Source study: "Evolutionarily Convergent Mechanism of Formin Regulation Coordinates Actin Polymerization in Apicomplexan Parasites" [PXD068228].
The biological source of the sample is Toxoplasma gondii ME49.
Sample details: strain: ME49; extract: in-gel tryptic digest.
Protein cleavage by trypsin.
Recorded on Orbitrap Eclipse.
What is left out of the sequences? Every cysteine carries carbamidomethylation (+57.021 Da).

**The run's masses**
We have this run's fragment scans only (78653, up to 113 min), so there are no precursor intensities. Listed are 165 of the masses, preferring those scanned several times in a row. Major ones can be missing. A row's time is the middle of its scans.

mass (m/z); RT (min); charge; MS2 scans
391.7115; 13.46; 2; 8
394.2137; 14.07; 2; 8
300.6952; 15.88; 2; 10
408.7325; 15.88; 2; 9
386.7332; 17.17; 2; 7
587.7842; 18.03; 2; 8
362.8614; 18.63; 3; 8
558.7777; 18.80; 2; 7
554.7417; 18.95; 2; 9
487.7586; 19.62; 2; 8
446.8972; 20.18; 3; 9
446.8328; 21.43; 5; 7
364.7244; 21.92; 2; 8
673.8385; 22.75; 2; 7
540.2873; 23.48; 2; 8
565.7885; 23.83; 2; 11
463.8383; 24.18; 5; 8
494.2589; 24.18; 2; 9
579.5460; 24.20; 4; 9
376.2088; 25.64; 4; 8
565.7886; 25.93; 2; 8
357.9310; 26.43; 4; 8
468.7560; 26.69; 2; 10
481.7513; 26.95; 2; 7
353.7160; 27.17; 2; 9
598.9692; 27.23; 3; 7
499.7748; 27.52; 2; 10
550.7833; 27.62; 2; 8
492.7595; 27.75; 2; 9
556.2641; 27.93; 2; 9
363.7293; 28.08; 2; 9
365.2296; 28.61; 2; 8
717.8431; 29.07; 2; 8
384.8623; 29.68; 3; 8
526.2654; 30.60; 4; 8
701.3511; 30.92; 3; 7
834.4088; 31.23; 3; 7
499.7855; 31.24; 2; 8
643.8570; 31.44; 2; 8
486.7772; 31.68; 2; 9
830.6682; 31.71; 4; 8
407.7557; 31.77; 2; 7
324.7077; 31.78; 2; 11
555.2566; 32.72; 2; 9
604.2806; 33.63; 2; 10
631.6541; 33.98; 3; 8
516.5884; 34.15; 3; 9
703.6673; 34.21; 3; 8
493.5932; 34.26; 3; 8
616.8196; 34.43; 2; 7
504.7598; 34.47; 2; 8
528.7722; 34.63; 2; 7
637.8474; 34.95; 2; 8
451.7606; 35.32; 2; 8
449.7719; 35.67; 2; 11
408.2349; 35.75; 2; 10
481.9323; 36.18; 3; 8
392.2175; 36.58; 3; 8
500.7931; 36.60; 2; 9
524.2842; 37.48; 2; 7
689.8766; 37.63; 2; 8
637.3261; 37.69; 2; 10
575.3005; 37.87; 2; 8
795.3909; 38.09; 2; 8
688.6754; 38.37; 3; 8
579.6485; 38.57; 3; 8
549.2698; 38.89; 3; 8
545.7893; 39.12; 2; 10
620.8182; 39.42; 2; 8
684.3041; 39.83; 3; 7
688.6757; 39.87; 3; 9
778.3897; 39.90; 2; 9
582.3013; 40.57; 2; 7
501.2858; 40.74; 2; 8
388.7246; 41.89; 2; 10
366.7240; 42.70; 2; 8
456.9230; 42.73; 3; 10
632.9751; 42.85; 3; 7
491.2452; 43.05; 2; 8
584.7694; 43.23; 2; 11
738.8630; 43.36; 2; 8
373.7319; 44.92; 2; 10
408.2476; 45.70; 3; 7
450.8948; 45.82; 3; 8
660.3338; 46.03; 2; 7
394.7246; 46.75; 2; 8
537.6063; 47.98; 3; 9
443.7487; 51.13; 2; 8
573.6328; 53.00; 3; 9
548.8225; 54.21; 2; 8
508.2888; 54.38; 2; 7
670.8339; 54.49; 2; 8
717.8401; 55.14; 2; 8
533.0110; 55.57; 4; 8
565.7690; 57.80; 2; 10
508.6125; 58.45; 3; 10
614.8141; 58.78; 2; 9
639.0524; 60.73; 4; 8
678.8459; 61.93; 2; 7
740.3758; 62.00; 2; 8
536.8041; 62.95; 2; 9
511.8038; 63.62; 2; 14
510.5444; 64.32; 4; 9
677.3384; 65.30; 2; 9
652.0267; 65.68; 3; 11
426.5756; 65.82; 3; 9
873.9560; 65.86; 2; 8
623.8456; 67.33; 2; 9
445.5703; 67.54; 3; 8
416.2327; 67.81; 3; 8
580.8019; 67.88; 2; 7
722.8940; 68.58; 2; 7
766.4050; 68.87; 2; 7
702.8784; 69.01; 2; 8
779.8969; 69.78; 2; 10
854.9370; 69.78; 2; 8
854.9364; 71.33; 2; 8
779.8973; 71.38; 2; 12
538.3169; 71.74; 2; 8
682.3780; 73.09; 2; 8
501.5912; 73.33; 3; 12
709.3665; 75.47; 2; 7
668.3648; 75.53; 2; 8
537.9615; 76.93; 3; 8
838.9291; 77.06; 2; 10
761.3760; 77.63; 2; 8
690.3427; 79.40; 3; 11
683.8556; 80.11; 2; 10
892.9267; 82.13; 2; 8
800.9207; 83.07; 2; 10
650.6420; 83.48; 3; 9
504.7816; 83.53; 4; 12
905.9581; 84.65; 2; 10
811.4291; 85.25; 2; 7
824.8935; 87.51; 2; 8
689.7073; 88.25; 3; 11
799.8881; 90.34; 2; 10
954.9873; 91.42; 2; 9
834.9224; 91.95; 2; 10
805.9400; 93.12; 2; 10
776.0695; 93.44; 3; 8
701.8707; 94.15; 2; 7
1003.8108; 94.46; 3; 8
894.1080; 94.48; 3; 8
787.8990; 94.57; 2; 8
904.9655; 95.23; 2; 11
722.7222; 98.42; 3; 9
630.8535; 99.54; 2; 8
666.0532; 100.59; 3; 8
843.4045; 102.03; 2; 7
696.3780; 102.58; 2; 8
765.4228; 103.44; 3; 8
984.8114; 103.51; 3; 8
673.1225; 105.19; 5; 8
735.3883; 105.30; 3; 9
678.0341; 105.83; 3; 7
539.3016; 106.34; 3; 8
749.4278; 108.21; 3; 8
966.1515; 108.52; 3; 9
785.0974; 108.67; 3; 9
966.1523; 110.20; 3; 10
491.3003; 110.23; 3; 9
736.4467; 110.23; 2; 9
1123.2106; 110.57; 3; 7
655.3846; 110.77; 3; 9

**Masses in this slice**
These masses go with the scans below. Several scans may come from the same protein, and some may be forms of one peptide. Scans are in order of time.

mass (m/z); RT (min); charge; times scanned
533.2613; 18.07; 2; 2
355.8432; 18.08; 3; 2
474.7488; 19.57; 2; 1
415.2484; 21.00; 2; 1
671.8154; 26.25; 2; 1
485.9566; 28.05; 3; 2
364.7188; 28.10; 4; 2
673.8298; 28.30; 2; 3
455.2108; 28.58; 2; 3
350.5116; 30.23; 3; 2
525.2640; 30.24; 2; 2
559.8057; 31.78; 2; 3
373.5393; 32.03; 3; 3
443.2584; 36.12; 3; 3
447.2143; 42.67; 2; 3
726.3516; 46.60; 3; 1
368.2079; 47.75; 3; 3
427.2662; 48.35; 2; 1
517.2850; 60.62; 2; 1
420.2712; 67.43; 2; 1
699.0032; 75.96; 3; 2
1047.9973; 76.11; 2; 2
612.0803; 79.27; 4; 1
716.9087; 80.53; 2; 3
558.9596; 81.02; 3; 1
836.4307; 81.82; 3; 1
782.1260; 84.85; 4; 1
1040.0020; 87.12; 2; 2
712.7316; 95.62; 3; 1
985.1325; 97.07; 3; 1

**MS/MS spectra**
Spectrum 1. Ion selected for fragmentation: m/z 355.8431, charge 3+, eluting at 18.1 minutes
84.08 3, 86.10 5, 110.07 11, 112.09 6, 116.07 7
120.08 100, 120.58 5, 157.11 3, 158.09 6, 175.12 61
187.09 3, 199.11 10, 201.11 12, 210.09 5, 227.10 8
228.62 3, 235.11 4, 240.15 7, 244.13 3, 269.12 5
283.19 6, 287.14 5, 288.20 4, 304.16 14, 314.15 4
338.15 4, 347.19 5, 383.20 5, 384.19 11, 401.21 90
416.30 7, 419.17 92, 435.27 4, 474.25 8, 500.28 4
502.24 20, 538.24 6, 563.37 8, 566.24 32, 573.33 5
Interpretation: RM(ox)DFVPER 99%
Source protein: Ribosomal protein RPS17 (RPS17, A0A125YWE8)
Matched peaks:
m/z 175.12: y1
m/z 304.16: y2
m/z 401.21: y3
m/z 201.11: y3^2
m/z 500.28: y4
m/z 419.17: b3
m/z 210.09: b3^2
m/z 566.24: b4
m/z 157.11: y1-H2O
m/z 158.09: y1-NH3
m/z 287.14: y2-NH3
m/z 383.20: y3-H2O
m/z 384.19: y3-NH3
m/z 240.15: b2-CH4SO
m/z 502.24: b4-CH4SO
m/z 538.24: a4
m/z 199.11: PE-CO internal
m/z 227.10: PE internal
m/z 112.09: Imm-R-NH3
m/z 120.08: Imm-F

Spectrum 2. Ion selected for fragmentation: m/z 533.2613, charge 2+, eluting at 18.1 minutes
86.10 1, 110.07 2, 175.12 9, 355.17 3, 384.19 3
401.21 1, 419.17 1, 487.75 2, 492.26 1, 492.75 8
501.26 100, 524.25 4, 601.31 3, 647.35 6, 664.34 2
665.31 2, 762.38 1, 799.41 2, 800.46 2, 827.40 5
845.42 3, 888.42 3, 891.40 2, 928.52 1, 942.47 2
Same neutral mass as scan 1, at another charge and at about the same time. The peaks in common include scan 1's b3, y1 and y3.
Interpretation: RM(ox)DFVPER 99%
Source protein: Ribosomal protein RPS17 (RPS17, A0A125YWE8)
Matched peaks:
m/z 175.12: y1
m/z 401.21: y3
m/z 647.35: y5
m/z 762.38: y6
m/z 419.17: b3
m/z 665.31: b5
m/z 891.40: b7
m/z 384.19: y3-NH3
m/z 845.42: y7-CH4SO
m/z 355.17: b3-CH4SO
m/z 601.31: b5-CH4SO
m/z 827.40: b7-CH4SO
m/z 501.26: parent-CH4SO^2
m/z 524.25: parent-H2O^2

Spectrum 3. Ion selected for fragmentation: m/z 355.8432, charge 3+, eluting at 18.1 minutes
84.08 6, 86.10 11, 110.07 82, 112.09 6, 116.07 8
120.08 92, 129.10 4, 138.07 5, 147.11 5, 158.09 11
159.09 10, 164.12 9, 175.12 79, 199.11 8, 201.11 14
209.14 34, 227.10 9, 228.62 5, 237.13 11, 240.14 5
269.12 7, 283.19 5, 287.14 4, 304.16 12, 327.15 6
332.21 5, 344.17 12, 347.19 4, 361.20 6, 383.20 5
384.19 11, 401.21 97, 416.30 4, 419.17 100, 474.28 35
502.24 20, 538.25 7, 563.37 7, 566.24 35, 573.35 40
The same neutral mass as scan 2, in a different charge state and at about the same time. Shared peaks include that scan's b3, y1 and y3.
Interpretation: RM(ox)DFVPER 99%
Source protein: Ribosomal protein RPS17 (RPS17, A0A125YWE8)
Matched peaks:
m/z 175.12: y1
m/z 304.16: y2
m/z 401.21: y3
m/z 201.11: y3^2
m/z 419.17: b3
m/z 566.24: b4
m/z 158.09: y1-NH3
m/z 287.14: y2-NH3
m/z 383.20: y3-H2O
m/z 384.19: y3-NH3
m/z 240.14: b2-CH4SO
m/z 502.24: b4-CH4SO
m/z 538.25: a4
m/z 199.11: PE-CO internal
m/z 227.10: PE internal
m/z 112.09: Imm-R-NH3
m/z 120.08: Imm-F

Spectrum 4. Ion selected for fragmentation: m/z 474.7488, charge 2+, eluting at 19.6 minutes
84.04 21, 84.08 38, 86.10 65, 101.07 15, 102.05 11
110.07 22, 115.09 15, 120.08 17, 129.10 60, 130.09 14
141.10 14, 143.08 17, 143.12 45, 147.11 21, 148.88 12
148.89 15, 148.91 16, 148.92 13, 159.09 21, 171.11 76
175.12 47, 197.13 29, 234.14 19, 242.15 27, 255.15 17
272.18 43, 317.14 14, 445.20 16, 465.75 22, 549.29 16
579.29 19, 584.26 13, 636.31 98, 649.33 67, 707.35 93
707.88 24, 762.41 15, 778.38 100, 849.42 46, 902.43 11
Interpretation: VAAAGGAFER 99%
Source protein: Protein kinase, putative (TGME49_281675, S8F9T2)
Matched peaks:
m/z 175.12: y1
m/z 579.29: y5
m/z 636.31: y6
m/z 707.35: y7
m/z 778.38: y8
m/z 849.42: y9
m/z 171.11: b2
m/z 242.15: b3
m/z 143.12: a2
m/z 465.75: parent-H2O^2
m/z 115.09: AA-CO internal
m/z 143.08: AA internal
m/z 84.04: Imm-E-H2O
m/z 102.05: Imm-E
m/z 120.08: Imm-F

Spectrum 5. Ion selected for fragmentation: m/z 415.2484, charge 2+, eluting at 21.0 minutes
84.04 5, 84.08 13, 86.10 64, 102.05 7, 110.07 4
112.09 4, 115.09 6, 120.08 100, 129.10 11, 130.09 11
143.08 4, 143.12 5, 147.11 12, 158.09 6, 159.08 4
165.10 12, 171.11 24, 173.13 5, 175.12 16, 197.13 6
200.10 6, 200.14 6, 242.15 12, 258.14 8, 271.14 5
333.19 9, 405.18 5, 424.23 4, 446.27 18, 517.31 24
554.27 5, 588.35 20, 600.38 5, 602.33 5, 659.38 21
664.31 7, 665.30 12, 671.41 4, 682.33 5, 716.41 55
Interpretation: LGAAAIGTR 99%
Source protein: Uncharacterized protein (TGME49_261490, S8GLY4)
Matched peaks:
m/z 175.12: y1
m/z 333.19: y3
m/z 446.27: y4
m/z 517.31: y5
m/z 588.35: y6
m/z 659.38: y7
m/z 716.41: y8
m/z 171.11: b2
m/z 242.15: b3
m/z 158.09: y1-NH3
m/z 143.12: a2
m/z 115.09: AA-CO internal
m/z 143.08: AA internal
m/z 159.08: GT internal
m/z 200.10: GAA internal
m/z 271.14: GAAA internal
m/z 86.10: Imm-L/I
m/z 112.09: Imm-R-NH3

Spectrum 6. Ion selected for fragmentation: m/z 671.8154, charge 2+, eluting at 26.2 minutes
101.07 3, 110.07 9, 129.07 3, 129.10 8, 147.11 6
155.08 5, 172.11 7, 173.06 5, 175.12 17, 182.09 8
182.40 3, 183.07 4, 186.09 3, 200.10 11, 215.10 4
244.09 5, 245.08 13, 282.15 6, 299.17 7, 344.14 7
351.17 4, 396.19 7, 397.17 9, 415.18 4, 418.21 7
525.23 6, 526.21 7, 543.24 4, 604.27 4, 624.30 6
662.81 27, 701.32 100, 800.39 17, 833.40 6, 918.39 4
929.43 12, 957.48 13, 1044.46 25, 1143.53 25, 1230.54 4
Interpretation: QAVDEVPGEAGDR 99%
Source protein: Uncharacterized protein (TGME49_261490, S8GLY4)
Matched peaks:
m/z 175.12: y1
m/z 418.21: y4
m/z 604.27: y6
m/z 701.32: y7
m/z 351.17: y7^2
m/z 800.39: y8
m/z 929.43: y9
m/z 1044.46: y10
m/z 1143.53: y11
m/z 200.10: b2
m/z 299.17: b3
m/z 543.24: b5
m/z 182.09: b2-H2O
m/z 183.07: b2-NH3
m/z 282.15: b3-NH3
m/z 396.19: b4-H2O
m/z 397.17: b4-NH3
m/z 525.23: b5-H2O
m/z 526.21: b5-NH3
m/z 624.30: b6-H2O
m/z 101.07: a1
m/z 172.11: a2
m/z 662.81: parent-H2O^2
m/z 129.07: AG internal
m/z 155.08: PG internal
m/z 173.06: GD internal
m/z 215.10: VD internal
m/z 244.09: AGD internal
m/z 245.08: DE internal
m/z 344.14: VDE internal
m/z 415.18: AVDE internal

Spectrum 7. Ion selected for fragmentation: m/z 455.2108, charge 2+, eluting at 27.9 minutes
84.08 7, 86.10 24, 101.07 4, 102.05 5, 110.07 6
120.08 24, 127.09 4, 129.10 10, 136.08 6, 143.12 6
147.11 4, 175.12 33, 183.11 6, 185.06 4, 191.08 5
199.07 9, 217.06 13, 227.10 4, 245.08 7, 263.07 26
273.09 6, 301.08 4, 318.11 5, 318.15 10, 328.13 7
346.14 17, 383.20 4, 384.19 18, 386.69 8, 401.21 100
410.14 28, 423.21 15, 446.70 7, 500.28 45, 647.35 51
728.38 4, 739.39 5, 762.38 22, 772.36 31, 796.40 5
Relative to scan 1, the neutral mass is about 156.10 Da lighter. The peaks in common include that scan's y1, y3 and y4. Moved by the same mass: that scan's b3 to 263.07 (b2 here), b4 to 410.14 (b3 here).
Interpretation: M(ox)DFVPER 99%
Source protein: Ribosomal protein RPS17 (RPS17, A0A125YWE8)
Matched peaks:
m/z 175.12: y1
m/z 401.21: y3
m/z 500.28: y4
m/z 647.35: y5
m/z 762.38: y6
m/z 263.07: b2
m/z 410.14: b3
m/z 383.20: y3-H2O
m/z 384.19: y3-NH3
m/z 199.07: b2-CH4SO
m/z 346.14: b3-CH4SO
m/z 423.21: parent-CH4SO^2
m/z 446.70: parent-NH3^2
m/z 227.10: PE internal
m/z 102.05: Imm-E
m/z 120.08: Imm-F

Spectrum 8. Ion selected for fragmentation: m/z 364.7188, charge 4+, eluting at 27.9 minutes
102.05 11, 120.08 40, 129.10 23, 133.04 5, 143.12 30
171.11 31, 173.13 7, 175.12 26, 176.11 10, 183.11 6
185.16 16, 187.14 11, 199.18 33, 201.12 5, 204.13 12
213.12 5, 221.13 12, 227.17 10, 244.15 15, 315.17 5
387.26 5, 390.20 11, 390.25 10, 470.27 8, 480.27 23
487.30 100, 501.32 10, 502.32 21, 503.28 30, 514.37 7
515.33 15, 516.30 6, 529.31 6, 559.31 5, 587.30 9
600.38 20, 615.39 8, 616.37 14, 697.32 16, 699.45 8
Interpretation: KISEEVAVIPSKR 99%
Source protein: Ribosomal protein RPS17 (RPS17, A0A125YWE8)
Matched peaks:
m/z 175.12: y1
m/z 390.25: y3
m/z 487.30: y4
m/z 244.15: y4^2
m/z 600.38: y5
m/z 699.45: y6
m/z 587.30: b5
m/z 470.27: y4-NH3
m/z 559.31: a5
m/z 102.05: Imm-E

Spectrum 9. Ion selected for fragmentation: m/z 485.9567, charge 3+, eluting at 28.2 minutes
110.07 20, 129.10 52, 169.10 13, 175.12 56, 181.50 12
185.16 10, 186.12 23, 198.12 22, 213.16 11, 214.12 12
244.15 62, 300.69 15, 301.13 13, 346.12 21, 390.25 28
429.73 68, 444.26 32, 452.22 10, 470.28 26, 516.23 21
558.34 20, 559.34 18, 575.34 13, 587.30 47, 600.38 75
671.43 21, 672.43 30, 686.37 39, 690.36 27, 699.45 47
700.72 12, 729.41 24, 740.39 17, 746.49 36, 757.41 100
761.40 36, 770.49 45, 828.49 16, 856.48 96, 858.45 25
The same neutral mass as scan 8, in a different charge state and at about the same time. The peaks in common include scan 8's b5, y1, y3, y4^2, y5 and y6.
Interpretation: KISEEVAVIPSKR 99%
Source protein: Ribosomal protein RPS17 (RPS17, A0A125YWE8)
Matched peaks:
m/z 175.12: y1
m/z 390.25: y3
m/z 244.15: y4^2
m/z 600.38: y5
m/z 300.69: y5^2
m/z 699.45: y6
m/z 770.49: y7
m/z 587.30: b5
m/z 686.37: b6
m/z 757.41: b7
m/z 856.48: b8
m/z 470.28: y4-NH3
m/z 740.39: b7-NH3
m/z 185.16: VI-CO internal
m/z 213.16: VI internal
m/z 346.12: SEE internal

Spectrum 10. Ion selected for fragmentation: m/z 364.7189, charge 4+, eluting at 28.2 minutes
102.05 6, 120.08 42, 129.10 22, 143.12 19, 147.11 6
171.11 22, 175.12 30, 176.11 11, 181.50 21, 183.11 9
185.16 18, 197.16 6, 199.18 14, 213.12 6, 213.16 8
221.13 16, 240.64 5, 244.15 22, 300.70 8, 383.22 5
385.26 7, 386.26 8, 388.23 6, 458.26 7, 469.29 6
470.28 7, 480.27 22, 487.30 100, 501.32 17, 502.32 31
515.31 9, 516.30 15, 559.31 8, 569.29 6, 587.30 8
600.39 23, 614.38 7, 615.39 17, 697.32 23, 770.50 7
Same precursor as scan 8 and at about the same time. Shared peaks include that scan's b5, y1, y4, y4^2 and y5.
Interpretation: KISEEVAVIPSKR 99%
Source protein: Ribosomal protein RPS17 (RPS17, A0A125YWE8)
Matched peaks:
m/z 175.12: y1
m/z 487.30: y4
m/z 244.15: y4^2
m/z 600.39: y5
m/z 300.70: y5^2
m/z 770.50: y7
m/z 458.26: b4
m/z 587.30: b5
m/z 469.29: y4-H2O
m/z 470.28: y4-NH3
m/z 569.29: b5-H2O
m/z 559.31: a5
m/z 102.05: Imm-E

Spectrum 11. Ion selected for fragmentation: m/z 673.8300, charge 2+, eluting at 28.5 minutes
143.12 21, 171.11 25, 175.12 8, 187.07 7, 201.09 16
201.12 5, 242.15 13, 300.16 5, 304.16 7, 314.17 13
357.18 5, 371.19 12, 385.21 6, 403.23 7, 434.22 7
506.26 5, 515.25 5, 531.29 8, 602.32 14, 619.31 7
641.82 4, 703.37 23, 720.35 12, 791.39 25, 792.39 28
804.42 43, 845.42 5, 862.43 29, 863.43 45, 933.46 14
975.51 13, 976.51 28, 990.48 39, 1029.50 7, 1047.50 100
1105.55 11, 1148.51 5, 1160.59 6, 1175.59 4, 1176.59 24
Interpretation: ADIGGETTAQVER 99%
Source protein: Protein kinase, putative (TGME49_281675, S8F9T2)
Matched peaks:
m/z 175.12: y1
m/z 304.16: y2
m/z 403.23: y3
m/z 531.29: y4
m/z 602.32: y5
m/z 703.37: y6
m/z 804.42: y7
m/z 933.46: y8
m/z 990.48: y9
m/z 1047.50: y10
m/z 1160.59: y11
m/z 187.07: b2
m/z 300.16: b3
m/z 357.18: b4
m/z 1029.50: y10-H2O
m/z 515.25: y10-H2O^2
Further peaks fit a co-eluting peptide: AVAELAATNAGTEK, 2+, precursor 673.35. Ions: b2 171.11, b3 242.15, b4 371.19, y4 434.22, y6 619.31, y7 720.35, y8 791.39, y9 862.43, y10 975.51, y12 1175.59

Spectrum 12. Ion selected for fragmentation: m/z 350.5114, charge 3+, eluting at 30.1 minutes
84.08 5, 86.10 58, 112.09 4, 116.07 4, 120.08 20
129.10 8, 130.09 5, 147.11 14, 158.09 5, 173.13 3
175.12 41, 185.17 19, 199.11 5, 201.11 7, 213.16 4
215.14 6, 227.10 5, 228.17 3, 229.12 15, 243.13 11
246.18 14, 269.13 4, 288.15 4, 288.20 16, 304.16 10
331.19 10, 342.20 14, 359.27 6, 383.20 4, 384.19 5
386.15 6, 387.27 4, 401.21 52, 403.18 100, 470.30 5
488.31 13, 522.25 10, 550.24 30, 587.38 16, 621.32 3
Compared with scan 1, the neutral mass is about 16.00 Da lighter. The peaks in common include that scan's y1, y2, y3 and y3^2. Moved by the same mass: that scan's b3 to 403.18, b4 to 550.24.
Interpretation: RMDFVPER 99%
Source protein: Ribosomal protein RPS17 (RPS17, A0A125YWE8)
Matched peaks:
m/z 175.12: y1
m/z 304.16: y2
m/z 401.21: y3
m/z 201.11: y3^2
m/z 288.15: b2
m/z 403.18: b3
m/z 550.24: b4
m/z 158.09: y1-NH3
m/z 383.20: y3-H2O
m/z 384.19: y3-NH3
m/z 386.15: b3-NH3
m/z 522.25: a4
m/z 199.11: PE-CO internal
m/z 227.10: PE internal
m/z 112.09: Imm-R-NH3
m/z 120.08: Imm-F

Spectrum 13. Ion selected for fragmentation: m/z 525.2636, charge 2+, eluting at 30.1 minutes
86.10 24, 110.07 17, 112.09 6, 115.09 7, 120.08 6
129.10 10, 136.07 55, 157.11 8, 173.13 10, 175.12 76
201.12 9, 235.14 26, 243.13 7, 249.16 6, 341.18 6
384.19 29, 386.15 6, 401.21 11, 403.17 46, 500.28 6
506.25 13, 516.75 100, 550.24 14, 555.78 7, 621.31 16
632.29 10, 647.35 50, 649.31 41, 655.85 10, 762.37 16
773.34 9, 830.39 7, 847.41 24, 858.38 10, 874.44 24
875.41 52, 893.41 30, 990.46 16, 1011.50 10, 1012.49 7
The same neutral mass as scan 12, in a different charge state and at about the same time. Shared peaks include that scan's b3, b4, y1 and y3.
Interpretation: RMDFVPER 99%
Source protein: Ribosomal protein RPS17 (RPS17, A0A125YWE8)
Matched peaks:
m/z 175.12: y1
m/z 401.21: y3
m/z 500.28: y4
m/z 647.35: y5
m/z 762.37: y6
m/z 893.41: y7
m/z 403.17: b3
m/z 550.24: b4
m/z 649.31: b5
m/z 875.41: b7
m/z 157.11: y1-H2O
m/z 384.19: y3-NH3
m/z 386.15: b3-NH3
m/z 632.29: b5-NH3
m/z 858.38: b7-NH3
m/z 621.31: a5
m/z 847.41: a7
m/z 516.75: parent-NH3^2
m/z 112.09: Imm-R-NH3
m/z 120.08: Imm-F

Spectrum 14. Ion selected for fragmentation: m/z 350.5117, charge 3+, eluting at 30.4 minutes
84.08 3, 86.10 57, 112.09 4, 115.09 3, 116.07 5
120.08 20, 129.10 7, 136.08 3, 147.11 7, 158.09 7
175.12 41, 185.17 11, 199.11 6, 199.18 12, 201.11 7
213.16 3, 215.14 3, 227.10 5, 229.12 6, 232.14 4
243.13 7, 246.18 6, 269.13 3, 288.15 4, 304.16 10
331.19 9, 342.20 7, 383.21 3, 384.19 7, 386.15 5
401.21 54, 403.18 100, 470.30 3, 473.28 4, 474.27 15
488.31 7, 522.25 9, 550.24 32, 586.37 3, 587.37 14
Same neutral mass as scan 13, in a different charge state and at about the same time. Shared peaks include scan 13's b3, b4, y1 and y3.
Interpretation: RMDFVPER 99%
Source protein: Ribosomal protein RPS17 (RPS17, A0A125YWE8)
Matched peaks:
m/z 175.12: y1
m/z 304.16: y2
m/z 401.21: y3
m/z 201.11: y3^2
m/z 288.15: b2
m/z 403.18: b3
m/z 550.24: b4
m/z 158.09: y1-NH3
m/z 383.21: y3-H2O
m/z 384.19: y3-NH3
m/z 386.15: b3-NH3
m/z 522.25: a4
m/z 199.11: PE-CO internal
m/z 227.10: PE internal
m/z 112.09: Imm-R-NH3
m/z 120.08: Imm-F

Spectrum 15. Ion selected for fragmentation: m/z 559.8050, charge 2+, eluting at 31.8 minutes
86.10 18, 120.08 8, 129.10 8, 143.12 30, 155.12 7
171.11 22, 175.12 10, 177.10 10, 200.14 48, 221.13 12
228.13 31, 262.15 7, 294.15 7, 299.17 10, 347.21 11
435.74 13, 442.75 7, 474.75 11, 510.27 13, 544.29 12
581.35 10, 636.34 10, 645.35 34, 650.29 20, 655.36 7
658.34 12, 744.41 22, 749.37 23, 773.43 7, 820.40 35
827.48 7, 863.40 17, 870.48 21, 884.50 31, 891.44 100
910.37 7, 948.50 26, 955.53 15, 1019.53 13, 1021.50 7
Interpretation: VAGFVTHLM(ox)K 99%
Source protein: Ribosomal protein RPS17 (RPS17, A0A125YWE8)
Matched peaks:
m/z 294.15: y2
m/z 544.29: y4
m/z 645.35: y5
m/z 744.41: y6
m/z 948.50: y8
m/z 474.75: y8^2
m/z 1019.53: y9
m/z 510.27: y9^2
m/z 171.11: b2
m/z 228.13: b3
m/z 129.10: y1-H2O
m/z 581.35: y5-CH4SO
m/z 827.48: y7-CH4SO
m/z 884.50: y8-CH4SO
m/z 442.75: y8-CH4SO^2
m/z 955.53: y9-CH4SO
m/z 143.12: a2
m/z 200.14: a3
m/z 86.10: Imm-L/I
m/z 120.08: Imm-F

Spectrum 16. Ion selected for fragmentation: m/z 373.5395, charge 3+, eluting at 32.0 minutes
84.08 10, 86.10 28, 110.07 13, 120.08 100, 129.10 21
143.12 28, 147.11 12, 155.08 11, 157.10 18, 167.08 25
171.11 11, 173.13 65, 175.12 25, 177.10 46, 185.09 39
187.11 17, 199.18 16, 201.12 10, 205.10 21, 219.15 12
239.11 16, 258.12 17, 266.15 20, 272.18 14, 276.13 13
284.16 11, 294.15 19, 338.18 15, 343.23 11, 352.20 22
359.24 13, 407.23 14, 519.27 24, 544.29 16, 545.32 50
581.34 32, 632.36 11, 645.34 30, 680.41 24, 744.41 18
Same neutral mass as scan 15, in a different charge state and at about the same time. Shared peaks include that scan's b2, y2, y4, y5 and y6.
Interpretation: VAGFVTHLM(ox)K 99%
Source protein: Ribosomal protein RPS17 (RPS17, A0A125YWE8)
Matched peaks:
m/z 147.11: y1
m/z 294.15: y2
m/z 407.23: y3
m/z 544.29: y4
m/z 645.34: y5
m/z 744.41: y6
m/z 171.11: b2
m/z 129.10: y1-H2O
m/z 343.23: y3-CH4SO
m/z 581.34: y5-CH4SO
m/z 680.41: y6-CH4SO
m/z 143.12: a2
m/z 276.13: AGF internal
m/z 338.18: VTH internal
m/z 352.20: THL internal
m/z 84.08: Imm-K-NH3
m/z 86.10: Imm-L/I
m/z 110.07: Imm-H
m/z 120.08: Imm-F

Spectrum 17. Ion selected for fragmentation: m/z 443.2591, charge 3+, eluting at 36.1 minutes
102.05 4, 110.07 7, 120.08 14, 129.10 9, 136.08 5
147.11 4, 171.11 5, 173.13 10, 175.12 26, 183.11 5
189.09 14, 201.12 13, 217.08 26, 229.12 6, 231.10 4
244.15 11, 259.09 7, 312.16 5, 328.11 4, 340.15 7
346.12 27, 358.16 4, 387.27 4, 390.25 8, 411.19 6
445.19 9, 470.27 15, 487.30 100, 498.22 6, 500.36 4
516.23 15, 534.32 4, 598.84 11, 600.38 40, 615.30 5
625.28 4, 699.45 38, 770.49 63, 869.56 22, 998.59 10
Compared with scan 8, the neutral mass is about 128.09 Da lighter. Recurring here: scan 8's y1, y3, y4, y4^2, y5 and y6.
Interpretation: ISEEVAVIPSKR 99%
Source protein: Ribosomal protein RPS17 (RPS17, A0A125YWE8)
Matched peaks:
m/z 175.12: y1
m/z 390.25: y3
m/z 487.30: y4
m/z 244.15: y4^2
m/z 600.38: y5
m/z 699.45: y6
m/z 770.49: y7
m/z 869.56: y8
m/z 998.59: y9
m/z 201.12: b2
m/z 470.27: y4-NH3
m/z 598.84: y11-H2O^2
m/z 183.11: b2-H2O
m/z 312.16: b3-H2O
m/z 173.13: a2
m/z 171.11: VA internal
m/z 189.09: SE-CO internal
m/z 217.08: SE internal
m/z 229.12: EV internal
m/z 231.10: EE-CO internal
m/z 259.09: EE internal
m/z 328.11: SEE-H2O internal
m/z 340.15: EEV-H2O internal
m/z 346.12: SEE internal
m/z 358.16: EEV internal
m/z 445.19: SEEV internal
m/z 102.05: Imm-E

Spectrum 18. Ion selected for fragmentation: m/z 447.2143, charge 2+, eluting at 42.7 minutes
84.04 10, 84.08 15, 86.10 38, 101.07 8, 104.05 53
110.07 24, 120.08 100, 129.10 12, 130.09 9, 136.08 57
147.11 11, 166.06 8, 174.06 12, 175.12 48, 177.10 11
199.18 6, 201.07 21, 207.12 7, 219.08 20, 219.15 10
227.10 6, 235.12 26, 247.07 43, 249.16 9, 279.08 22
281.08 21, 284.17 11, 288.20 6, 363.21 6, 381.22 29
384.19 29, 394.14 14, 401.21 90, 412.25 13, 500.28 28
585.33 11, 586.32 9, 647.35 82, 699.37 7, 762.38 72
Compared with scan 7, the neutral mass is about 15.99 Da lighter. The peaks in common include scan 7's y1, y3, y4, y5 and y6. Moved by the same mass: scan 7's b2 to 247.07, b3 to 394.14.
Interpretation: MDFVPER 99%
Source protein: Ribosomal protein RPS17 (RPS17, A0A125YWE8)
Matched peaks:
m/z 175.12: y1
m/z 401.21: y3
m/z 500.28: y4
m/z 647.35: y5
m/z 762.38: y6
m/z 247.07: b2
m/z 394.14: b3
m/z 384.19: y3-NH3
m/z 219.08: a2
m/z 227.10: PE internal
m/z 84.04: Imm-E-H2O
m/z 104.05: Imm-M
m/z 120.08: Imm-F

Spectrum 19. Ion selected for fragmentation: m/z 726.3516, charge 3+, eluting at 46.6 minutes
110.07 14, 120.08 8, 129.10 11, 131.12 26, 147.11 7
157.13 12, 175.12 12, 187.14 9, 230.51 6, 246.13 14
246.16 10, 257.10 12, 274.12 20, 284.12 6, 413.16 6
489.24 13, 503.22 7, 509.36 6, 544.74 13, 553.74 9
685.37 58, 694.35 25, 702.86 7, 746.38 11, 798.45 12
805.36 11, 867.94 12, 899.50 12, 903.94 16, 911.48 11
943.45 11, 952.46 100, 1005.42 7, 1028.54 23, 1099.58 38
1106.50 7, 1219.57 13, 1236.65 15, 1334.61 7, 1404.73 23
Interpretation: LCPGEESPAHAETLPVGGEAR 99%
Source protein: Phosphatidylinositol-4-phosphate 5-Kinase (TGME49_245730, S8G013)
Matched peaks:
m/z 175.12: y1
m/z 246.16: y2
m/z 489.24: y5
m/z 685.37: y7
m/z 798.45: y8
m/z 899.50: y9
m/z 1028.54: y10
m/z 1099.58: y11
m/z 1236.65: y12
m/z 1404.73: y14
m/z 702.86: y14^2
m/z 746.38: y15^2
m/z 903.94: y18^2
m/z 952.46: y19^2
m/z 274.12: b2
m/z 694.35: y14-NH3^2
m/z 943.45: y19-H2O^2
m/z 246.13: a2
m/z 284.12: PGE internal
m/z 413.16: PGEE internal
m/z 110.07: Imm-H

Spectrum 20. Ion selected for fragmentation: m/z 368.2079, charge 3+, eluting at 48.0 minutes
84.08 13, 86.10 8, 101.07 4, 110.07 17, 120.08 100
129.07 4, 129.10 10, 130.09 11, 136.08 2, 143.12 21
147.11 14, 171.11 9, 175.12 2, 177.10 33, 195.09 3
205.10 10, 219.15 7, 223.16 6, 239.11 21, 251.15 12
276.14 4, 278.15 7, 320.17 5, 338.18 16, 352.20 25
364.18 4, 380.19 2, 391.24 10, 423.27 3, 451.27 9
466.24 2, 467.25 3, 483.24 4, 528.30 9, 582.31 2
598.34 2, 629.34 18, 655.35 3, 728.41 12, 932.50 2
Relative to scan 15, this peptide measures about 15.99 Da lighter. The peaks in common include that scan's b2. Shifted by that mass: that scan's y2 to 278.15, y4 to 528.30, y5 to 629.34, y6 to 728.41, y8 to 932.50.
Interpretation: VAGFVTHLMK 99%
Source protein: Ribosomal protein RPS17 (RPS17, A0A125YWE8)
Matched peaks:
m/z 147.11: y1
m/z 278.15: y2
m/z 391.24: y3
m/z 528.30: y4
m/z 629.34: y5
m/z 728.41: y6
m/z 932.50: y8
m/z 171.11: b2
m/z 129.10: y1-H2O
m/z 130.09: y1-NH3
m/z 143.12: a2
m/z 101.07: AG-CO internal
m/z 129.07: AG internal
m/z 177.10: GF-CO internal
m/z 205.10: GF internal
m/z 223.16: HL-CO internal
m/z 239.11: TH internal
m/z 251.15: HL internal
m/z 276.14: AGF internal
m/z 320.17: VTH-H2O internal
m/z 338.18: VTH internal
m/z 352.20: THL internal
m/z 451.27: VTHL internal
m/z 483.24: THLM internal
m/z 84.08: Imm-K-NH3
m/z 86.10: Imm-L/I
m/z 110.07: Imm-H
m/z 120.08: Imm-F

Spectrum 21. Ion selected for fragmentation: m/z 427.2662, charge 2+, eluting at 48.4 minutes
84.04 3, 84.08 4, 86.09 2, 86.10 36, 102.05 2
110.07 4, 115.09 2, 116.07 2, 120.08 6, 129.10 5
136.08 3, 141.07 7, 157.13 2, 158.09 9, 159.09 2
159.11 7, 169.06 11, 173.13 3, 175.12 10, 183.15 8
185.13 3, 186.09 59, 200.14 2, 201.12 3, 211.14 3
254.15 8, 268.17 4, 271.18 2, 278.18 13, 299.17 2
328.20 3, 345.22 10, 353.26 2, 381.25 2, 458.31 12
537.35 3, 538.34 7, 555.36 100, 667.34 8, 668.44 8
Interpretation: ANIPIGLR 99%
Source protein: Phosphatidylinositol-4-phosphate 5-Kinase (TGME49_245730, S8G013)
Matched peaks:
m/z 175.12: y1
m/z 345.22: y3
m/z 458.31: y4
m/z 555.36: y5
m/z 278.18: y5^2
m/z 668.44: y6
m/z 186.09: b2
m/z 299.17: b3
m/z 328.20: y3-NH3
m/z 538.34: y5-NH3
m/z 169.06: b2-NH3
m/z 158.09: a2
m/z 271.18: a3
m/z 183.15: IP-CO internal
m/z 211.14: IP internal
m/z 268.17: PIG internal
m/z 381.25: IPIG internal
m/z 86.10: Imm-L/I

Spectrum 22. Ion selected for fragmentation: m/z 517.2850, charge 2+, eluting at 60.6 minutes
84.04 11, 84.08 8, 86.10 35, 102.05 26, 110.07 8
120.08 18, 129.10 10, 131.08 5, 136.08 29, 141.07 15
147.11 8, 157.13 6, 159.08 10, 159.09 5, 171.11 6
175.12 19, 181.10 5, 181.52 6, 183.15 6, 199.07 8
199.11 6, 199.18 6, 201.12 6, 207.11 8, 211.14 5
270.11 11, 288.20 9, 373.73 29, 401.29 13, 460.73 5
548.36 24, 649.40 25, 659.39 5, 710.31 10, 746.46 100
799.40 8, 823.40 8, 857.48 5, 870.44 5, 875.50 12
Interpretation: ASEPTFLLR 90%
Source protein: Phosphatidylinositol-4-phosphate 5-Kinase (TGME49_245730, S8G013)
Matched peaks:
m/z 175.12: y1
m/z 288.20: y2
m/z 401.29: y3
m/z 548.36: y4
m/z 649.40: y5
m/z 746.46: y6
m/z 373.73: y6^2
m/z 875.50: y7
m/z 159.08: b2
m/z 857.48: y7-H2O
m/z 141.07: b2-H2O
m/z 270.11: b3-H2O
m/z 131.08: a2
m/z 171.11: PT-CO internal
m/z 181.10: PT-H2O internal
m/z 199.11: PT internal
m/z 84.04: Imm-E-H2O
m/z 86.10: Imm-L/I
m/z 102.05: Imm-E
m/z 120.08: Imm-F

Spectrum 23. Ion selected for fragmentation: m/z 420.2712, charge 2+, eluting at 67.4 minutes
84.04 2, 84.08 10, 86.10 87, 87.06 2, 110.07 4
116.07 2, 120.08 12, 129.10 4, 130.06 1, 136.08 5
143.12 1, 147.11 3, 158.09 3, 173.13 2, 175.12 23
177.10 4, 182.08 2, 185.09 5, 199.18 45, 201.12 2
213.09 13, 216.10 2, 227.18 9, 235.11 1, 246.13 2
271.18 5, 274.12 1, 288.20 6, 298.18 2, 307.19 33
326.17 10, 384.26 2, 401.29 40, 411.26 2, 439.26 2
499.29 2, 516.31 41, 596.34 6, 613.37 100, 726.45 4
Interpretation: ILPDILR 65% or LLPDLLR 35%
Source protein: Phosphatidylinositol-4-phosphate 5-Kinase (TGME49_245730, S8G013)
Matched peaks (best match):
m/z 175.12: y1
m/z 288.20: y2
m/z 401.29: y3
m/z 516.31: y4
m/z 613.37: y5
m/z 307.19: y5^2
m/z 726.45: y6
m/z 227.18: b2
m/z 439.26: b4
m/z 158.09: y1-NH3
m/z 271.18: y2-NH3
m/z 384.26: y3-NH3
m/z 499.29: y4-NH3
m/z 596.34: y5-NH3
m/z 298.18: y5-H2O^2
m/z 199.18: a2
m/z 411.26: a4
m/z 185.09: PD-CO internal
m/z 213.09: PD internal
m/z 326.17: LPD internal
m/z 86.10: Imm-L/I

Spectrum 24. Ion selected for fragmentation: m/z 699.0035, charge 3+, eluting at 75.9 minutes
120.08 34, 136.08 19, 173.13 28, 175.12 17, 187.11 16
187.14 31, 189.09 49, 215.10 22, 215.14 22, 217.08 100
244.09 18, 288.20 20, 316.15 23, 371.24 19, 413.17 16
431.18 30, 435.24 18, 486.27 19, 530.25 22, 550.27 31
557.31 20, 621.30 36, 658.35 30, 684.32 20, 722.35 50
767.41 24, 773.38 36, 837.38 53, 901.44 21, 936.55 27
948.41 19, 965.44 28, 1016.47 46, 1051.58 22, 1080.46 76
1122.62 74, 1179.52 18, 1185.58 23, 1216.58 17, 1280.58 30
Interpretation: SEVDVATITVDQDTADM(ox)LR 99%
Source protein: Ribosomal protein RPS17 (RPS17, A0A125YWE8)
Matched peaks:
m/z 175.12: y1
m/z 288.20: y2
m/z 435.24: y3
m/z 550.27: y4
m/z 621.30: y5
m/z 722.35: y6
m/z 837.38: y7
m/z 965.44: y8
m/z 1080.46: y9
m/z 1179.52: y10
m/z 1280.58: y11
m/z 217.08: b2
m/z 316.15: b3
m/z 431.18: b4
m/z 530.25: b5
m/z 371.24: y3-CH4SO
m/z 486.27: y4-CH4SO
m/z 557.31: y5-CH4SO
m/z 658.35: y6-CH4SO
m/z 773.38: y7-CH4SO
m/z 901.44: y8-CH4SO
m/z 948.41: y8-NH3
m/z 1016.47: y9-CH4SO
m/z 1216.58: y11-CH4SO
m/z 413.17: b4-H2O
m/z 684.32: b7-H2O
m/z 189.09: a2
m/z 187.11: VD-CO internal
m/z 187.14: TI-CO internal
m/z 215.10: VD internal
m/z 215.14: TI internal
m/z 244.09: DQ internal

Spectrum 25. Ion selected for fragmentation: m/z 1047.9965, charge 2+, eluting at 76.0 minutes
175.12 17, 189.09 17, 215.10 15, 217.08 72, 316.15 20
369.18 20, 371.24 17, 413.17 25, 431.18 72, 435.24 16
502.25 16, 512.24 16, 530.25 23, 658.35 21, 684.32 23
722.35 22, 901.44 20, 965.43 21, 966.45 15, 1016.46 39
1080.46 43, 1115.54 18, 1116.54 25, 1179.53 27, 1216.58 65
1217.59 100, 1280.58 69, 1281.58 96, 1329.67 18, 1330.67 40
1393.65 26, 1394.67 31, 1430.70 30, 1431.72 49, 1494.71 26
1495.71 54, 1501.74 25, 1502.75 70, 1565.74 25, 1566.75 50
The same neutral mass as scan 24, at another charge and at about the same time. Shared peaks include scan 24's b5, y1, y3, y6, y8, y9, y10 and y11.
Interpretation: SEVDVATITVDQDTADM(ox)LR 99%
Source protein: Ribosomal protein RPS17 (RPS17, A0A125YWE8)
Matched peaks:
m/z 175.12: y1
m/z 435.24: y3
m/z 722.35: y6
m/z 965.43: y8
m/z 1080.46: y9
m/z 1179.53: y10
m/z 1280.58: y11
m/z 1393.65: y12
m/z 1494.71: y13
m/z 1565.74: y14
m/z 217.08: b2
m/z 316.15: b3
m/z 431.18: b4
m/z 530.25: b5
m/z 371.24: y3-CH4SO
m/z 658.35: y6-CH4SO
m/z 901.44: y8-CH4SO
m/z 1016.46: y9-CH4SO
m/z 1115.54: y10-CH4SO
m/z 1216.58: y11-CH4SO
m/z 1329.67: y12-CH4SO
m/z 1430.70: y13-CH4SO
m/z 1501.74: y14-CH4SO
m/z 413.17: b4-H2O
m/z 512.24: b5-H2O
m/z 684.32: b7-H2O
m/z 189.09: a2
m/z 502.25: a5
m/z 215.10: VD internal
m/z 1281.58: y11+i
m/z 1431.72: y13-CH4SO+i

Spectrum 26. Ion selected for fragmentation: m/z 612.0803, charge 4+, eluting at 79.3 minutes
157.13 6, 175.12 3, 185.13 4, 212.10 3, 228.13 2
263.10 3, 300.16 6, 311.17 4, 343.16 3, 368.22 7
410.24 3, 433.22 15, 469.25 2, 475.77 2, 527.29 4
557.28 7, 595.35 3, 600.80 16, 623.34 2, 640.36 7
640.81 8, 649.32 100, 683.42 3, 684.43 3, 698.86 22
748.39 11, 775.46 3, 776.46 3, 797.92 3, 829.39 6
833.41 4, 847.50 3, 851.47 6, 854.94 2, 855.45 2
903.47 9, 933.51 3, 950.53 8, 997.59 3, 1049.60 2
Interpretation: ALDINLPNVVVPSAGRPSNNQNR 99%
Source protein: Ribosomal protein RPS17 (RPS17, A0A125YWE8)
Matched peaks:
m/z 175.12: y1
m/z 829.39: y7
m/z 557.28: y10^2
m/z 600.80: y11^2
m/z 649.32: y12^2
m/z 433.22: y12^3
m/z 698.86: y13^2
m/z 748.39: y14^2
m/z 797.92: y15^2
m/z 854.94: y16^2
m/z 903.47: y17^2
m/z 185.13: b2
m/z 300.16: b3
m/z 527.29: b5
m/z 640.36: b6
m/z 851.47: b8
m/z 950.53: b9
m/z 1049.60: b10
m/z 640.81: y12-NH3^2
m/z 623.34: b6-NH3
m/z 933.51: b9-NH3
m/z 157.13: a2
m/z 212.10: PN internal
m/z 228.13: IN internal
m/z 311.17: PNV internal
m/z 343.16: DIN internal
m/z 410.24: PNVV internal
m/z 469.25: PSAGR internal

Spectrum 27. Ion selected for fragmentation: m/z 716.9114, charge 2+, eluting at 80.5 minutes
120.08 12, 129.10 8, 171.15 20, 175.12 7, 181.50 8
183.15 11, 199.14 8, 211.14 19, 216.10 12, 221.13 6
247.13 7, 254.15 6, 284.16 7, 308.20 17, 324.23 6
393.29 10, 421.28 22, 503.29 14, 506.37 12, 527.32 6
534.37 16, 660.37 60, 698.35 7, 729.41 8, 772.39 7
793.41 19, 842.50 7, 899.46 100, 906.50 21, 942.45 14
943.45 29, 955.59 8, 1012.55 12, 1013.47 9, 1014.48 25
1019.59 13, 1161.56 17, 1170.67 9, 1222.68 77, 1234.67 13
Interpretation: LPPLLPSPDAGLSR 99%
Source protein: Uncharacterized protein (TGME49_261490, S8GLY4)
Matched peaks:
m/z 175.12: y1
m/z 503.29: y5
m/z 899.46: y9
m/z 1012.55: y10
m/z 1222.68: y12
m/z 660.37: y13^2
m/z 211.14: b2
m/z 308.20: b3
m/z 421.28: b4
m/z 534.37: b5
m/z 698.35: y7-NH3
m/z 183.15: a2
m/z 393.29: a4
m/z 506.37: a5
Further peaks fit a co-eluting peptide: VVSQLLTLM(ox)DGLK, 2+, precursor 716.91. Ions: b2 199.14, b5 527.32, y7 793.41, y9 1019.59, y11 1234.67

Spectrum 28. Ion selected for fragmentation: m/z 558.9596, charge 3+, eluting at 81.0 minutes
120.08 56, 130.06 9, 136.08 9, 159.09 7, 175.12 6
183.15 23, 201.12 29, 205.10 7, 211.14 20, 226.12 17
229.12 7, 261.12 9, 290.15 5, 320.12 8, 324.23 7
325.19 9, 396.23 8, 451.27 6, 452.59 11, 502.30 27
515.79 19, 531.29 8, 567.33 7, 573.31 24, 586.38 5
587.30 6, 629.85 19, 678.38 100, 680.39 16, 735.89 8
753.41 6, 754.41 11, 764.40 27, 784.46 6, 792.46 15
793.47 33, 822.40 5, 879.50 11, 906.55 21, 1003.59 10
Interpretation: FGDPLDEAAAFPLRR 99%
Source protein: Uncharacterized protein (TGME49_261490, S8GLY4)
Matched peaks:
m/z 175.12: y1
m/z 451.27: y8^2
m/z 515.79: y9^2
m/z 573.31: y10^2
m/z 629.85: y11^2
m/z 678.38: y12^2
m/z 452.59: y12^3
m/z 735.89: y13^2
m/z 764.40: y14^2
m/z 205.10: b2
m/z 320.12: b3
m/z 183.15: PL-CO internal
m/z 201.12: LD-CO internal
m/z 211.14: PL internal
m/z 229.12: LD internal
m/z 290.15: AAF internal
m/z 120.08: Imm-F

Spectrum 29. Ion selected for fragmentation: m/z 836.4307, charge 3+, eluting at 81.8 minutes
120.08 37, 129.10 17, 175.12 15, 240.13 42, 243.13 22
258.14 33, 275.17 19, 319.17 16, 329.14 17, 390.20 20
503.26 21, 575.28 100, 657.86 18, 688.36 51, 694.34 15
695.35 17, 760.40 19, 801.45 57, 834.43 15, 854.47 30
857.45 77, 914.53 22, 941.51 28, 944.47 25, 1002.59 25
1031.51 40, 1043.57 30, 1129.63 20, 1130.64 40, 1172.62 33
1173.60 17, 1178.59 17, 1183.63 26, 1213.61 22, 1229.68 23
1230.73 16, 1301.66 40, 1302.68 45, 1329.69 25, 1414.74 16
Interpretation: DLSRPTAISPSGFFSSPTGVSPSGR 90%
Source protein: Phosphatidylinositol-4-phosphate 5-Kinase (TGME49_245730, S8G013)
Matched peaks:
m/z 175.12: y1
m/z 319.17: y3
m/z 503.26: y5
m/z 760.40: y8
m/z 857.45: y9
m/z 944.47: y10
m/z 1031.51: y11
m/z 1178.59: y12
m/z 854.47: b8
m/z 941.51: b9
m/z 1329.69: b13
m/z 240.13: TGV-H2O internal
m/z 258.14: TGV internal
m/z 329.14: SPSG internal
m/z 120.08: Imm-F

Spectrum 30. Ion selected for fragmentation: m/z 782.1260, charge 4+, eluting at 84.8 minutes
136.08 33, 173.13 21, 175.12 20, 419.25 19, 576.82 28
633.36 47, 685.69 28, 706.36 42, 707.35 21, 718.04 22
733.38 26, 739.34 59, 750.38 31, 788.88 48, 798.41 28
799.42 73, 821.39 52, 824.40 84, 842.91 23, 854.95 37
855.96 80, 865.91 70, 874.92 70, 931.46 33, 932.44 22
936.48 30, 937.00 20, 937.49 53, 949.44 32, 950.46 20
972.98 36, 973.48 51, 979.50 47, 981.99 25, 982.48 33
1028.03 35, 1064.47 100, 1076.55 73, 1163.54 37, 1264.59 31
Interpretation: RM(ox)DFVPERSEVDVATITVDQDTADMLR 90%
Source protein: Ribosomal protein RPS17 (RPS17, A0A125YWE8)
Matched peaks:
m/z 175.12: y1
m/z 419.25: y3
m/z 706.36: y6
m/z 821.39: y7
m/z 949.44: y8
m/z 1064.47: y9
m/z 1163.54: y10
m/z 1264.59: y11
m/z 739.34: b12^2
m/z 788.88: b13^2
m/z 824.40: b14^2
m/z 874.92: b15^2
m/z 931.46: b16^2
m/z 981.99: b17^2
m/z 865.91: b15-H2O^2
m/z 972.98: b17-H2O^2
m/z 973.48: b17-NH3^2

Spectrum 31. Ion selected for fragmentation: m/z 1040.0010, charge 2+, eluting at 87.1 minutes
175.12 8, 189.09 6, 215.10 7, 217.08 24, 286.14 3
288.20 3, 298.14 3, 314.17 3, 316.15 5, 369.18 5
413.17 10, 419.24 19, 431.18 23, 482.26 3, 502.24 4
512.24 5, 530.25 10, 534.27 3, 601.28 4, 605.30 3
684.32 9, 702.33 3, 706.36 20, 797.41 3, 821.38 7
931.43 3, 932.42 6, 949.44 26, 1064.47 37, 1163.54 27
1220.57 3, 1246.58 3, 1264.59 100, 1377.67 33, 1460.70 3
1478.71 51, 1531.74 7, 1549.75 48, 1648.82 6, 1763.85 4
Compared with scan 25, this peptide measures about 15.99 Da lighter. Shared peaks include scan 25's b2, b3, b4, b5 and y1. Moved by the same mass: scan 25's y3 to 419.24, y6 to 706.36, y8 to 949.44, y9 to 1064.47, y10 to 1163.54.
Interpretation: SEVDVATITVDQDTADMLR 99%
Source protein: Ribosomal protein RPS17 (RPS17, A0A125YWE8)
Matched peaks:
m/z 175.12: y1
m/z 288.20: y2
m/z 419.24: y3
m/z 534.27: y4
m/z 605.30: y5
m/z 706.36: y6
m/z 821.38: y7
m/z 949.44: y8
m/z 1064.47: y9
m/z 1163.54: y10
m/z 1264.59: y11
m/z 1377.67: y12
m/z 1478.71: y13
m/z 1549.75: y14
m/z 1648.82: y15
m/z 1763.85: y16
m/z 217.08: b2
m/z 316.15: b3
m/z 431.18: b4
m/z 530.25: b5
m/z 601.28: b6
m/z 702.33: b7
m/z 931.43: y8-H2O
m/z 932.42: y8-NH3
m/z 1246.58: y11-H2O
m/z 1460.70: y13-H2O
m/z 1531.74: y14-H2O
m/z 298.14: b3-H2O
m/z 413.17: b4-H2O
m/z 512.24: b5-H2O
m/z 684.32: b7-H2O
m/z 797.41: b8-H2O
m/z 189.09: a2
m/z 215.10: VD internal
m/z 286.14: DVA internal
m/z 314.17: VDV internal

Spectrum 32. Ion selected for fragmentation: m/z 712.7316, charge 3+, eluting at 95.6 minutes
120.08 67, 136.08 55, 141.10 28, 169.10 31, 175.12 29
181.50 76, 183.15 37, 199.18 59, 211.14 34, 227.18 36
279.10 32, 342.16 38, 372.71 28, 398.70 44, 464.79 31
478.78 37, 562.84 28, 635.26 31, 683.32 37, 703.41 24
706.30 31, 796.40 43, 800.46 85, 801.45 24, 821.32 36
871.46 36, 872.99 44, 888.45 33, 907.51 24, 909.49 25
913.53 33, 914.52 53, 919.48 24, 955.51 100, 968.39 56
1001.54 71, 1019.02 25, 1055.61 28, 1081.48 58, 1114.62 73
Interpretation: ILPAYVDHLLSNPNSLLTR 99%
Source protein: Phosphatidylinositol-4-phosphate 5-Kinase (TGME49_245730, S8G013)
Matched peaks:
m/z 175.12: y1
m/z 703.41: y6
m/z 800.46: y7
m/z 914.52: y8
m/z 1001.54: y9
m/z 1114.62: y10
m/z 871.46: y15^2
m/z 955.51: y17^2
m/z 227.18: b2
m/z 909.49: b8
m/z 199.18: a2
m/z 683.32: PAYVDH internal
m/z 136.08: Imm-Y

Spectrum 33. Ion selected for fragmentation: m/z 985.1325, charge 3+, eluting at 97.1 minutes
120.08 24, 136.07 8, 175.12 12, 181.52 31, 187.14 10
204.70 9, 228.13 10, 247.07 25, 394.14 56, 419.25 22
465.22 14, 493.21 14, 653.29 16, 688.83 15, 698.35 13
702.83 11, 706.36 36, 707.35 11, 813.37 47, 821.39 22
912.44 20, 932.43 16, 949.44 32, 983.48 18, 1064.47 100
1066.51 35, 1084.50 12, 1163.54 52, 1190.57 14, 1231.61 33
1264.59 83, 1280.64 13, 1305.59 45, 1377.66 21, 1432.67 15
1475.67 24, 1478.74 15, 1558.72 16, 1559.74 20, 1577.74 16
Against scan 31, this peptide measures about 874.39 Da heavier. The peaks in common include scan 31's y6, y7, y8, y9, y10, y11, y12 and y13. Moved by the same mass: scan 31's b4 to 1305.59 (b11 here), b6 to 1475.67 (b13 here).
Interpretation: MDFVPERSEVDVATITVDQDTADMLR 99%
Source protein: Ribosomal protein RPS17 (RPS17, A0A125YWE8)
Matched peaks:
m/z 175.12: y1
m/z 419.25: y3
m/z 706.36: y6
m/z 821.39: y7
m/z 949.44: y8
m/z 1064.47: y9
m/z 1163.54: y10
m/z 1264.59: y11
m/z 1377.66: y12
m/z 1478.74: y13
m/z 1280.64: y23^2
m/z 247.07: b2
m/z 394.14: b3
m/z 493.21: b4
m/z 1190.57: b10
m/z 1305.59: b11
m/z 653.29: b11^2
m/z 702.83: b12^2
m/z 1475.67: b13
m/z 932.43: y8-NH3
m/z 1558.72: b14-H2O
m/z 465.22: a4
m/z 120.08: Imm-F

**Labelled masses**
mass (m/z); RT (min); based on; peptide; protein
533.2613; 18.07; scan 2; RM(ox)DFVPER; RPS17
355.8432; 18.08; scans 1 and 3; RM(ox)DFVPER; RPS17
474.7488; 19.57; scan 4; VAAAGGAFER; Protein kinase, putative (S8F9T2)
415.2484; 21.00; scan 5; LGAAAIGTR; Uncharacterized protein (S8GLY4)
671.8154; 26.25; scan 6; QAVDEVPGEAGDR; Uncharacterized protein (S8GLY4)
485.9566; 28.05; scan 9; KISEEVAVIPSKR; RPS17
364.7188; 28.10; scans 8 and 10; KISEEVAVIPSKR; RPS17
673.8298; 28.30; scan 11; ADIGGETTAQVER; Protein kinase, putative (S8F9T2)
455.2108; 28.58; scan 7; M(ox)DFVPER; RPS17
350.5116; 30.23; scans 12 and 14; RMDFVPER; RPS17
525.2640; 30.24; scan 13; RMDFVPER; RPS17
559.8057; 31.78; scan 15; VAGFVTHLM(ox)K; RPS17
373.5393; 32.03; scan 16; VAGFVTHLM(ox)K; RPS17
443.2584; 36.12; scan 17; ISEEVAVIPSKR; RPS17
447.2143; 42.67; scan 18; MDFVPER; RPS17
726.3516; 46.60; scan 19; LCPGEESPAHAETLPVGGEAR; Phosphatidylinositol-4-phosphate 5-Kinase (S8G013)
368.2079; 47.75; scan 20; VAGFVTHLMK; RPS17
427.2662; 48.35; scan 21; ANIPIGLR; Phosphatidylinositol-4-phosphate 5-Kinase (S8G013)
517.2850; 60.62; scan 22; ASEPTFLLR; Phosphatidylinositol-4-phosphate 5-Kinase (S8G013)
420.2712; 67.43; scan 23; ILPDILR (I or L uncertain); Phosphatidylinositol-4-phosphate 5-Kinase (S8G013)
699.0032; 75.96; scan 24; SEVDVATITVDQDTADM(ox)LR; RPS17
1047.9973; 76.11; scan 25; SEVDVATITVDQDTADM(ox)LR; RPS17
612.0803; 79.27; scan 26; ALDINLPNVVVPSAGRPSNNQNR; RPS17
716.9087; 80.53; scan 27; LPPLLPSPDAGLSR; Uncharacterized protein (S8GLY4)
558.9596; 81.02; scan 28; FGDPLDEAAAFPLRR; Uncharacterized protein (S8GLY4)
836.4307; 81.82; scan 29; DLSRPTAISPSGFFSSPTGVSPSGR; Phosphatidylinositol-4-phosphate 5-Kinase (S8G013)
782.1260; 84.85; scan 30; RM(ox)DFVPERSEVDVATITVDQDTADMLR; RPS17
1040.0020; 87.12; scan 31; SEVDVATITVDQDTADMLR; RPS17
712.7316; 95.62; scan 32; ILPAYVDHLLSNPNSLLTR; Phosphatidylinositol-4-phosphate 5-Kinase (S8G013)
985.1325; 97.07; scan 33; MDFVPERSEVDVATITVDQDTADMLR; RPS17

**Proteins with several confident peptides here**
- Scans 1, 2, 3, 7, 8, 9, 10, 12, 13, 14, 15, 16, 17, 18, 20, 24, 25, 26, 30, 31 and 33: 9 peptides of Ribosomal protein RPS17 (RPS17, A0A125YWE8). These scans cover residues 33-45, 50-59 and 81-130 of its 132 residues.
- Scans 4 and 11: 2 peptides of Protein kinase, putative (TGME49_281675, S8F9T2). These scans cover residues 176-188 and 1392-1401 of its 1781 residues.
- Scans 5, 6, 27 and 28: 4 peptides of Uncharacterized protein (TGME49_261490, S8GLY4). These scans cover residues 525-537, 723-737, 898-911 and 2272-2280 of its 2356 residues.
- Scans 19, 21, 22, 23, 29 and 32: 6 peptides of Phosphatidylinositol-4-phosphate 5-Kinase (TGME49_245730, S8G013). These scans cover residues 251-259, 549-555, 835-859, 906-913, 1086-1104 and 1161-1181 of its 2144 residues.